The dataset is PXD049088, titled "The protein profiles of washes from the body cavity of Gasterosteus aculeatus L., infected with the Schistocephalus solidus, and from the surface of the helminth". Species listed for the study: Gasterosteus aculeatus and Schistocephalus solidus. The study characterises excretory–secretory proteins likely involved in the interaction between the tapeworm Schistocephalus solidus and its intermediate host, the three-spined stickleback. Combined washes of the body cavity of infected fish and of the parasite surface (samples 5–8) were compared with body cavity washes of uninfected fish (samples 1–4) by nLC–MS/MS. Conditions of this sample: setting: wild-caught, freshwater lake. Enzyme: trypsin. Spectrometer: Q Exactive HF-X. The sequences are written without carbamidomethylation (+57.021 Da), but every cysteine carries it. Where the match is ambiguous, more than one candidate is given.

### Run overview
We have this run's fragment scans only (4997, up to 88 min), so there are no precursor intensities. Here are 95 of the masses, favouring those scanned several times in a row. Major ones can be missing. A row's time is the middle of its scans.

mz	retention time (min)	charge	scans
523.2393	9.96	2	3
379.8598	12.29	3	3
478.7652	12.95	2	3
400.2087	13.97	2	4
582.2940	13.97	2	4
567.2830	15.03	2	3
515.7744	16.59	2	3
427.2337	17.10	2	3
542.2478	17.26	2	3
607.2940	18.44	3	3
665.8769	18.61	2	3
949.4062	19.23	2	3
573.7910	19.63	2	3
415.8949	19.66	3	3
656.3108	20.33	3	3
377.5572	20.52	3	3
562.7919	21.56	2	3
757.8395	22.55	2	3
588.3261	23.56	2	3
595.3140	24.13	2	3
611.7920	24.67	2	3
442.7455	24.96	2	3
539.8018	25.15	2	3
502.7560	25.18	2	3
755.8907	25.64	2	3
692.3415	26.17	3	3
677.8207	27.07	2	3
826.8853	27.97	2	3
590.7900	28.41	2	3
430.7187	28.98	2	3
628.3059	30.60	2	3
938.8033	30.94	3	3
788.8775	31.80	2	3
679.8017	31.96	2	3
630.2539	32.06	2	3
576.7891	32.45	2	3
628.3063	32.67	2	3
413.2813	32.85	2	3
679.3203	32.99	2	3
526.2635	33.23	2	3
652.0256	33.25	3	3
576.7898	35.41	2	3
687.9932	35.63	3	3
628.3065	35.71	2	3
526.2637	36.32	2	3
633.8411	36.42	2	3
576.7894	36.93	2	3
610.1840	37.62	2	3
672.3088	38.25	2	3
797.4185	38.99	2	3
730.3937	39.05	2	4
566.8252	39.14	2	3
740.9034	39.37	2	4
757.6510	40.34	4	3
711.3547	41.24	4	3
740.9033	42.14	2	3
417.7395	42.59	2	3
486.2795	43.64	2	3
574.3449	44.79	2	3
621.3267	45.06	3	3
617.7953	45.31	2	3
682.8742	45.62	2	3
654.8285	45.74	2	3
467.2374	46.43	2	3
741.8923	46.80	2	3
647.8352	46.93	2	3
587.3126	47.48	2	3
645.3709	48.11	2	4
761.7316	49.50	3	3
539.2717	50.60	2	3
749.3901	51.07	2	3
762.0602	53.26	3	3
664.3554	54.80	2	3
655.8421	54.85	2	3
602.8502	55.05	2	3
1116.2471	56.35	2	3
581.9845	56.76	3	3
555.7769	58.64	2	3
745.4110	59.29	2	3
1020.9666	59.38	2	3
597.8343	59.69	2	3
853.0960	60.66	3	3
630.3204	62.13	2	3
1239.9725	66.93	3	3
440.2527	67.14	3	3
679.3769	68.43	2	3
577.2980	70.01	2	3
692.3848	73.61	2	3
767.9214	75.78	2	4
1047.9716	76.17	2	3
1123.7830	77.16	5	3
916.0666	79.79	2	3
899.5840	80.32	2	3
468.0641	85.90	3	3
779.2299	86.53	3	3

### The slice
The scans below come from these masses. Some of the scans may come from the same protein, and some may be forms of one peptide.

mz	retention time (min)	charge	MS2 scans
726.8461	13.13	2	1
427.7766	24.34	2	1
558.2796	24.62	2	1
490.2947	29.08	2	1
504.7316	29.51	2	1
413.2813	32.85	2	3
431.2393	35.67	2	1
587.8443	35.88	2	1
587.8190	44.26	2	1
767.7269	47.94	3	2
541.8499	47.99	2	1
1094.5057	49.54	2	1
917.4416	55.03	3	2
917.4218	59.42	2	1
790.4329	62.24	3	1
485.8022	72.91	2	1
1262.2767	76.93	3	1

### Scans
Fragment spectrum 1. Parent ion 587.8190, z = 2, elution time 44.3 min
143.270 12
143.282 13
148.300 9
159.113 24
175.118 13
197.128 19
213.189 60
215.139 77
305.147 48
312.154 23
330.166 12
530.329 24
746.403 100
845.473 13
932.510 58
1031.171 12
Proposed peptide: ELSVSELLER, probability 0.99
Peak identities:
143.270 12 ?
143.282 13 ?
148.300 9 ?
159.113 24 ?
175.118 13 y1
197.128 19 ?
213.189 60 ?
215.139 77 a2
305.147 48 ?
312.154 23 b3-H2O
330.166 12 b3
530.329 24 y4
746.403 100 y6
845.473 13 y7
932.510 58 y8
1031.171 12 ?

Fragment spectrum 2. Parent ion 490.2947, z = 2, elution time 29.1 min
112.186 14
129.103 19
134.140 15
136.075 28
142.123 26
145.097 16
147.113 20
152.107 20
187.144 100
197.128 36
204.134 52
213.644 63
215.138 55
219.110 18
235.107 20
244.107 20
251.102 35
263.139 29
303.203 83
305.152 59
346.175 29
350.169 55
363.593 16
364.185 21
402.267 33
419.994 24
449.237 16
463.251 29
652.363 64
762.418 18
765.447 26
Proposed peptide: LTISYVVGK, probability 0.99
Peak identities:
112.186 14 ?
129.103 19 y1-H2O
134.140 15 ?
136.075 28 imm(Y)
142.123 26 ?
145.097 16 ?
147.113 20 y1
152.107 20 ?
187.144 100 a2
197.128 36 b2-H2O
204.134 52 y2
213.644 63 ?
215.138 55 b2
219.110 18 ?
235.107 20 ?
244.107 20 ?
251.102 35 internal SY
263.139 29 internal YV
303.203 83 y3
305.152 59 ?
346.175 29 internal ISY-H2O
350.169 55 internal SYV
363.593 16 ?
364.185 21 internal ISY
402.267 33 y4
419.994 24 ?
449.237 16 internal SYVV
463.251 29 internal ISYV
652.363 64 y6
762.418 18 ?
765.447 26 y7

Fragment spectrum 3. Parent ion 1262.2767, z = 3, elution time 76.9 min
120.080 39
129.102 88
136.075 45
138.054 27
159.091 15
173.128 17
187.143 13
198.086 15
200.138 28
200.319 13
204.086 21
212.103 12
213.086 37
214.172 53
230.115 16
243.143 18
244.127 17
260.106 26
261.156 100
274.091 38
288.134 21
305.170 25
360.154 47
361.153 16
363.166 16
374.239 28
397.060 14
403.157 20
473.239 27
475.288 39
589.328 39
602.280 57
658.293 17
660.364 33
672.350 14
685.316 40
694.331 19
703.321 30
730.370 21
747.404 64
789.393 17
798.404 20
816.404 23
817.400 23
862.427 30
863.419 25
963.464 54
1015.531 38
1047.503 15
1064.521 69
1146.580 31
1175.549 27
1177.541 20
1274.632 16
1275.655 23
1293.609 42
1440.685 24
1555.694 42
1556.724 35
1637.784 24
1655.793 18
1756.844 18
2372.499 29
Proposed peptide: AKPDFLETLMQSYLADGFTVDFTQTTDSANTINK with an M+2 precursor, probability 0.90
Peak identities:
120.080 39 imm(F)
129.102 88 y1-H2O
136.075 45 imm(Y)
138.054 27 ?
159.091 15 ?
173.128 17 ?
187.143 13 ?
198.086 15 ?
200.138 28 b2
200.319 13 ?
204.086 21 ?
212.103 12 ?
213.086 37 internal PD
214.172 53 ?
230.115 16 ?
243.143 18 y2-H2O
244.127 17 y2-NH3
260.106 26 internal MQ
261.156 100 y2
274.091 38 ?
288.134 21 ?
305.170 25 ?
360.154 47 internal PDF
361.153 16 ?
363.166 16 ?
374.239 28 y3
397.060 14 ?
403.157 20 ?
473.239 27 y9-H2O^2
475.288 39 y4
589.328 39 y5
602.280 57 internal PDFLE
658.293 17 ?
660.364 33 y6
672.350 14 b12-H2O^2
685.316 40 ?
694.331 19 ?
703.321 30 internal PDFLET
730.370 21 y7-NH3
747.404 64 y7
789.393 17 ?
798.404 20 ?
816.404 23 ?
817.400 23 ?
862.427 30 y8
863.419 25 ?
963.464 54 y9
1015.531 38 b9
1047.503 15 y10-NH3
1064.521 69 y10
1146.580 31 b10
1175.549 27 y11-NH3
1177.541 20 ?
1274.632 16 b11
1275.655 23 ?
1293.609 42 y12
1440.685 24 y13
1555.694 42 y14
1556.724 35 ?
1637.784 24 y15-NH3
1655.793 18 ?
1756.844 18 ?
2372.499 29 ?

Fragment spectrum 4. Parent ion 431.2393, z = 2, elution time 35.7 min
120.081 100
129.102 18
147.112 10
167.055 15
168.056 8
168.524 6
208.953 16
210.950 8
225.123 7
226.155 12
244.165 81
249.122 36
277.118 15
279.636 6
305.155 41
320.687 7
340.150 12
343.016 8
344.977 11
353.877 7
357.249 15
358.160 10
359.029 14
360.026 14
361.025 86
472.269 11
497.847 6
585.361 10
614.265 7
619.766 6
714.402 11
Proposed peptide: FEIDLPK, probability 0.98
Peak identities:
120.081 100 imm(F)
129.102 18 y1-H2O
147.112 10 y1
167.055 15 ?
168.056 8 ?
168.524 6 ?
208.953 16 ?
210.950 8 ?
225.123 7 ?
226.155 12 y2-H2O
244.165 81 y2
249.122 36 a2
277.118 15 b2
279.636 6 ?
305.155 41 ?
320.687 7 ?
340.150 12 internal EID-H2O
343.016 8 ?
344.977 11 ?
353.877 7 ?
357.249 15 y3
358.160 10 internal EID
359.029 14 ?
360.026 14 ?
361.025 86 ?
472.269 11 ?
497.847 6 ?
585.361 10 y5
614.265 7 ?
619.766 6 ?
714.402 11 y6

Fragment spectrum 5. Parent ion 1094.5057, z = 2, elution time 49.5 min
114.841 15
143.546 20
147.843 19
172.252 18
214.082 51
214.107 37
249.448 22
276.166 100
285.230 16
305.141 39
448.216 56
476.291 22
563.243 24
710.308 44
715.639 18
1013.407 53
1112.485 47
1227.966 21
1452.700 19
Proposed peptide: GILGYTEDQVVSTDFN(deam)GDTR, probability 0.90
Peak identities:
114.841 15 ?
143.546 20 ?
147.843 19 ?
172.252 18 ?
214.082 51 ?
214.107 37 ?
249.448 22 ?
276.166 100 y2
285.230 16 ?
305.141 39 ?
448.216 56 y4
476.291 22 ?
563.243 24 y5
710.308 44 y6
715.639 18 ?
1013.407 53 y9
1112.485 47 y10
1227.966 21 ?
1452.700 19 ?

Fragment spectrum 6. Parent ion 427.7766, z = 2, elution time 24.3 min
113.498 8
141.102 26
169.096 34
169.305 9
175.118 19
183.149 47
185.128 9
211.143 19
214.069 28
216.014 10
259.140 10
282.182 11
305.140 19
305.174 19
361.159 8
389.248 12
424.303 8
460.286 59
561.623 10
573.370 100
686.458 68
Proposed peptide: APIIALTR, probability 0.98
Peak identities:
113.498 8 ?
141.102 26 a2
169.096 34 b2
169.305 9 ?
175.118 19 y1
183.149 47 internal PI-CO
185.128 9 internal IA
211.143 19 internal PI
214.069 28 ?
216.014 10 ?
259.140 10 y2-NH3
282.182 11 b3
305.140 19 ?
305.174 19 ?
361.159 8 ?
389.248 12 y3
424.303 8 ?
460.286 59 y4
561.623 10 ?
573.370 100 y5
686.458 68 y6

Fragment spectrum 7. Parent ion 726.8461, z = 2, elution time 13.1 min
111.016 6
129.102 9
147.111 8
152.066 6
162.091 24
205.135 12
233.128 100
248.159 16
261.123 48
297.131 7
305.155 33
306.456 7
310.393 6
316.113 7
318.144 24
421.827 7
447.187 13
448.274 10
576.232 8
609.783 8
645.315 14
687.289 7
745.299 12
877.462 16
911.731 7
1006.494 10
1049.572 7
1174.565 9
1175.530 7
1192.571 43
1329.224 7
Proposed peptide: (+26)-YAGEEGDKESLTK, probability 0.60
Peak identities:
111.016 6 ?
129.102 9 y1-H2O
147.111 8 y1
152.066 6 ?
162.091 24 a1
205.135 12 ?
233.128 100 a2
248.159 16 y2
261.123 48 b2
297.131 7 ?
305.155 33 ?
306.456 7 ?
310.393 6 ?
316.113 7 internal GEE
318.144 24 b3
421.827 7 ?
447.187 13 b4
448.274 10 y4
576.232 8 b5
609.783 8 ?
645.315 14 ?
687.289 7 ?
745.299 12 ?
877.462 16 y8
911.731 7 ?
1006.494 10 y9
1049.572 7 ?
1174.565 9 y11-H2O
1175.530 7 y11-NH3
1192.571 43 y11
1329.224 7 ?

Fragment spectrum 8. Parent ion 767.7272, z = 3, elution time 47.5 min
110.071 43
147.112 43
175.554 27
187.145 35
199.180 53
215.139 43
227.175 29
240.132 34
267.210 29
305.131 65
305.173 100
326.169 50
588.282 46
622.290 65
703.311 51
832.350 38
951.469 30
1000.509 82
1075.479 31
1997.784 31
Proposed peptide: LRPANGLYDIIEIEDANNNR with an M+1 precursor, probability 0.90
Peak identities:
110.071 43 ?
147.112 43 ?
175.554 27 ?
187.145 35 ?
199.180 53 ?
215.139 43 ?
227.175 29 ?
240.132 34 ?
267.210 29 ?
305.131 65 ?
305.173 100 b6^2
326.169 50 ?
588.282 46 y5
622.290 65 ?
703.311 51 y6
832.350 38 y7
951.469 30 ?
1000.509 82 b9
1075.479 31 ?
1997.784 31 ?

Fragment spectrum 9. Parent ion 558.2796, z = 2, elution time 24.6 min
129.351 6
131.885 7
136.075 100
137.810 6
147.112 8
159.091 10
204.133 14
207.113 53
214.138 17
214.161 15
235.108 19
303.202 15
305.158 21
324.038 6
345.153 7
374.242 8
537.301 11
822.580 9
Proposed peptide: YAGTWYAVGK, probability 0.99
Peak identities:
129.351 6 ?
131.885 7 ?
136.075 100 imm(Y)
137.810 6 ?
147.112 8 y1
159.091 10 imm(W)
204.133 14 y2
207.113 53 a2
214.138 17 ?
214.161 15 ?
235.108 19 b2
303.202 15 y3
305.158 21 ?
324.038 6 ?
345.153 7 internal GTW
374.242 8 y4
537.301 11 y5
822.580 9 ?

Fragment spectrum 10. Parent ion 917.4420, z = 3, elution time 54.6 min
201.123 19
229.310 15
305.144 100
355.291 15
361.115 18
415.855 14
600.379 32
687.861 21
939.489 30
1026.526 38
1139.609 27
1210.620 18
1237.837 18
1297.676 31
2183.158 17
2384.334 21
Proposed peptide: LSSDVTAAAECAEFSALSSHDGAALLR with an M+1 precursor, probability 0.60
Peak identities:
201.123 19 b2
229.310 15 ?
305.144 100 ?
355.291 15 ?
361.115 18 internal AEC
415.855 14 ?
600.379 32 y6
687.861 21 ?
939.489 30 y9
1026.526 38 y10
1139.609 27 y11
1210.620 18 ?
1237.837 18 ?
1297.676 31 y13
2183.158 17 ?
2384.334 21 ?

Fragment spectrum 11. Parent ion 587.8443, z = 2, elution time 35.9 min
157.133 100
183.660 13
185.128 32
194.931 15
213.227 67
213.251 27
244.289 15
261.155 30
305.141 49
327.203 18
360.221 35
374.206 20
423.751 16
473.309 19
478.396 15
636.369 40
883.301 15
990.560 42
Proposed peptide: ALSGPIYLVGGK, probability 0.99
Peak identities:
157.133 100 a2
183.660 13 ?
185.128 32 b2
194.931 15 ?
213.227 67 ?
213.251 27 ?
244.289 15 ?
261.155 30 y3
305.141 49 ?
327.203 18 internal LVGG
360.221 35 y4
374.206 20 internal PIY
423.751 16 y8^2
473.309 19 y5
478.396 15 ?
636.369 40 y6
883.301 15 ?
990.560 42 y10

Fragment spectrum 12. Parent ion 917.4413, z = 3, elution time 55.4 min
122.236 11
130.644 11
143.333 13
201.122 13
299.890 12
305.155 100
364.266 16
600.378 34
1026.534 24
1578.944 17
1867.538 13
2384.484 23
Proposed peptide: LSSDVTAAAECAEFSALSSHDGAALLR with an M+1 precursor, probability 0.60
Peak identities:
122.236 11 ?
130.644 11 ?
143.333 13 ?
201.122 13 b2
299.890 12 ?
305.155 100 ?
364.266 16 ?
600.378 34 y6
1026.534 24 y10
1578.944 17 ?
1867.538 13 ?
2384.484 23 ?

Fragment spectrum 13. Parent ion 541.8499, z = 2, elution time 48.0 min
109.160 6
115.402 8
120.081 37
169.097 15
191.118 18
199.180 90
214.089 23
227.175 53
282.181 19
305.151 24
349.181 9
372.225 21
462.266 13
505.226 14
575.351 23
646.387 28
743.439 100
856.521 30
Proposed peptide: LILPALISSR, probability 0.99
Peak identities:
109.160 6 ?
115.402 8 ?
120.081 37 ?
169.097 15 internal PA
191.118 18 ?
199.180 90 a2
214.089 23 ?
227.175 53 b2
282.181 19 internal LPA
305.151 24 ?
349.181 9 y3
372.225 21 y7^2
462.266 13 y4
505.226 14 ?
575.351 23 y5
646.387 28 y6
743.439 100 y7
856.521 30 y8

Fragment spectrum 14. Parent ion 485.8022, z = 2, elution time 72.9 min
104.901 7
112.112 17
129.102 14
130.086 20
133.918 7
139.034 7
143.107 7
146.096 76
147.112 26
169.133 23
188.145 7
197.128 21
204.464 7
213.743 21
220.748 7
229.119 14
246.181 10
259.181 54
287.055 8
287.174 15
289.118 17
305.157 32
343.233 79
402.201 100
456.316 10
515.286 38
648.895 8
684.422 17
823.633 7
Proposed peptide: (+26)-IFDLLPVK, probability 0.90
Peak identities:
104.901 7 ?
112.112 17 a1
129.102 14 y1-H2O
130.086 20 y1-NH3
133.918 7 ?
139.034 7 ?
143.107 7 ?
146.096 76 ?
147.112 26 y1
169.133 23 internal PV-CO
188.145 7 ?
197.128 21 internal PV
204.464 7 ?
213.743 21 ?
220.748 7 ?
229.119 14 internal DL
246.181 10 y2
259.181 54 a2
287.055 8 ?
287.174 15 b2
289.118 17 ?
305.157 32 ?
343.233 79 y3
402.201 100 b3
456.316 10 y4
515.286 38 b4
648.895 8 ?
684.422 17 y6
823.633 7 ?

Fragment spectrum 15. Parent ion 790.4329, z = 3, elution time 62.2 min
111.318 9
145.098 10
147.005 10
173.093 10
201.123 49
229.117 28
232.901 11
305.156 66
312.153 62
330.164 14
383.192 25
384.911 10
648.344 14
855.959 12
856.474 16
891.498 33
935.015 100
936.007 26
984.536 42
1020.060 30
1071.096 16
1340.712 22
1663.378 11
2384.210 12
Proposed peptide: DLTAVSATLRPQAEELVASLQR with an M+1 precursor, probability 0.90
Peak identities:
111.318 9 ?
145.098 10 internal TA-CO
147.005 10 ?
173.093 10 internal TA
201.123 49 a2
229.117 28 b2
232.901 11 ?
305.156 66 ?
312.153 62 b3-H2O
330.164 14 b3
383.192 25 b4-H2O
384.911 10 ?
648.344 14 ?
855.959 12 ?
856.474 16 ?
891.498 33 y16^2
935.015 100 y17^2
936.007 26 ?
984.536 42 y18^2
1020.060 30 y19^2
1071.096 16 ?
1340.712 22 y12
1663.378 11 ?
2384.210 12 ?

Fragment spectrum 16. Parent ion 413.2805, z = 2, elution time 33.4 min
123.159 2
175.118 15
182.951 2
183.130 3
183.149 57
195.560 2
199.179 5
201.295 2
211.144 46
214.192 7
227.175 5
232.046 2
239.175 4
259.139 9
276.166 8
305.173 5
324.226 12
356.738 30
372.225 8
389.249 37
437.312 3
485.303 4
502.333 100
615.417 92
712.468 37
Proposed peptide: LPLILTR, probability 0.50 or LPLIITR, probability 0.50
Peak identities for the first candidate:
123.159 2 ?
175.118 15 y1
182.951 2 ?
183.130 3 ?
183.149 57 a2
195.560 2 ?
199.179 5 internal LI-CO
201.295 2 ?
211.144 46 b2
214.192 7 ?
227.175 5 internal LI
232.046 2 ?
239.175 4 ?
259.139 9 y2-NH3
276.166 8 y2
305.173 5 ?
324.226 12 b3
356.738 30 y6^2
372.225 8 y3-NH3
389.249 37 y3
437.312 3 b4
485.303 4 y4-NH3
502.333 100 y4
615.417 92 y5
712.468 37 y6

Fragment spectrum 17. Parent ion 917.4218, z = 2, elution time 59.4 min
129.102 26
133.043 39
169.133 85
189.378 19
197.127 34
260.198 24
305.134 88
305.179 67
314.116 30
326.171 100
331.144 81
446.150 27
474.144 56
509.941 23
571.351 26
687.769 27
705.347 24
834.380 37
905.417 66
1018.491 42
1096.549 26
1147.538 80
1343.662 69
Proposed peptide: CLGCPVEIAENSEDLK, probability 0.99
Peak identities:
129.102 26 y1-H2O
133.043 39 a1
169.133 85 internal PV-CO
189.378 19 ?
197.127 34 internal PV
260.198 24 y2
305.134 88 ?
305.179 67 ?
314.116 30 ?
326.171 100 internal PVE
331.144 81 b3
446.150 27 internal NSED
474.144 56 ?
509.941 23 ?
571.351 26 ?
687.769 27 ?
705.347 24 y6
834.380 37 y7
905.417 66 y8
1018.491 42 y9
1096.549 26 ?
1147.538 80 y10
1343.662 69 y12

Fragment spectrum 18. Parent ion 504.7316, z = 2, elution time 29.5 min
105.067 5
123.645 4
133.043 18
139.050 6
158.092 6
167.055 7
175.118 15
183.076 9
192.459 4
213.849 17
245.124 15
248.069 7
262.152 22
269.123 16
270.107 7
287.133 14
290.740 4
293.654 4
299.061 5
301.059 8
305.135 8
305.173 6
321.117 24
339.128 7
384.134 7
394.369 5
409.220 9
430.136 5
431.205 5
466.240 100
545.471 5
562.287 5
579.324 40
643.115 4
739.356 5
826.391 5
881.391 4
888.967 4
Proposed peptide: (pyro)-QASCLGFSR, probability 0.99
Peak identities:
105.067 5 ?
123.645 4 ?
133.043 18 imm(C(cam))
139.050 6 ?
158.092 6 y1-NH3
167.055 7 ?
175.118 15 y1
183.076 9 b2
192.459 4 ?
213.849 17 ?
245.124 15 y2-NH3
248.069 7 internal SC
262.152 22 y2
269.123 16 ?
270.107 7 b3
287.133 14 ?
290.740 4 ?
293.654 4 ?
299.061 5 ?
301.059 8 ?
305.135 8 ?
305.173 6 ?
321.117 24 ?
339.128 7 ?
384.134 7 ?
394.369 5 ?
409.220 9 y3
430.136 5 b4
431.205 5 ?
466.240 100 y4
545.471 5 ?
562.287 5 ?
579.324 40 y5
643.115 4 ?
739.356 5 y6
826.391 5 y7
881.391 4 ?
888.967 4 ?

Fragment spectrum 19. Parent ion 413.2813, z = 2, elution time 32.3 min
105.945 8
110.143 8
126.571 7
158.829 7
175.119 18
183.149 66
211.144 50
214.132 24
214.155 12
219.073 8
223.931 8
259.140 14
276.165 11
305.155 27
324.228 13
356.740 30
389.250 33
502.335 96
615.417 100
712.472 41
Proposed peptide: LPLILTR, probability 0.50 or LPLIITR, probability 0.50
Peak identities for the first candidate:
105.945 8 ?
110.143 8 ?
126.571 7 ?
158.829 7 ?
175.119 18 y1
183.149 66 a2
211.144 50 b2
214.132 24 ?
214.155 12 ?
219.073 8 ?
223.931 8 ?
259.140 14 y2-NH3
276.165 11 y2
305.155 27 ?
324.228 13 b3
356.740 30 y6^2
389.250 33 y3
502.335 96 y4
615.417 100 y5
712.472 41 y6

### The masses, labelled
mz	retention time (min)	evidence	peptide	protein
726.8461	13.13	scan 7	(+26)-YAGEEGDKESLTK (uncertain)	EF-hand domain-containing protein (A0AAQ4S1K3), if the peptide is right
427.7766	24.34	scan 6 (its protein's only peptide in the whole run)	APIIALTR	Pyruvate kinase (A0AAQ4S4E6) (rests on one peptide)
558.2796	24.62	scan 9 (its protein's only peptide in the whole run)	YAGTWYAVGK	Plasma retinol-binding protein II (G3NU83) (rests on one peptide)
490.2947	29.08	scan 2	LTISYVVGK	Alpha-2-macroglobulin-like (G3NMY8)
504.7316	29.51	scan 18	(pyro)-QASCLGFSR	Uncharacterized protein (G3P625)
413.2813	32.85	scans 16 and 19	LPLILTR (I or L uncertain)	Cystatin kininogen-type domain-containing protein (G3NS23)
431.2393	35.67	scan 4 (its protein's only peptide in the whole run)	FEIDLPK	Copper transport protein ATOX1 (A0AAQ4P221) (rests on one peptide)
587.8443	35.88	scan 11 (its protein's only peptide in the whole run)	ALSGPIYLVGGK	glutathione transferase (G3NTD1) (rests on one peptide)
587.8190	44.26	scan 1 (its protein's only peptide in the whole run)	ELSVSELLER	Metalloendopeptidase (G3PN22) (rests on one peptide)
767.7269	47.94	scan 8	LRPANGLYDIIEIEDANNNR with an M+1 precursor	Alpha-2-macroglobulin-like (G3NMY8)
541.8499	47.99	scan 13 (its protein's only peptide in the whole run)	LILPALISSR	Methanethiol oxidase (G3NFU8) (rests on one peptide)
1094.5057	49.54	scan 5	GILGYTEDQVVSTDFN(deam)GDTR	Glyceraldehyde-3-phosphate dehydrogenase (A0AAQ4QFS1)
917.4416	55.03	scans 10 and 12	LSSDVTAAAECAEFSALSSHDGAALLR with an M+1 precursor (uncertain)	Si:ch1073-126c3.2 (A0AAQ4PU84), if the peptide is right
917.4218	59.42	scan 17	CLGCPVEIAENSEDLK	Cystatin kininogen-type domain-containing protein (G3NS23)
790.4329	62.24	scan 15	DLTAVSATLRPQAEELVASLQR with an M+1 precursor	Apolipoprotein A-IV (A0AAQ4P641)
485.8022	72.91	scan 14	(+26)-IFDLLPVK	Alpha-2-macroglobulin-like (G3NMY8)
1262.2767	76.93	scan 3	AKPDFLETLMQSYLADGFTVDFTQTTDSANTINK with an M+2 precursor	Thyroxine-binding globulin (G3PCV6)

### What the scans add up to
- Scans 2, 8 and 14: 3 peptides of Alpha-2-macroglobulin-like (G3NMY8). These scans cover residues 210-229, 408-416 and 688-695 of its 1515 residues.
- Scans 16, 17 and 19: 2 peptides of Cystatin kininogen-type domain-containing protein (G3NS23). These scans cover residues 211-226 and 324-330 of its 444 residues.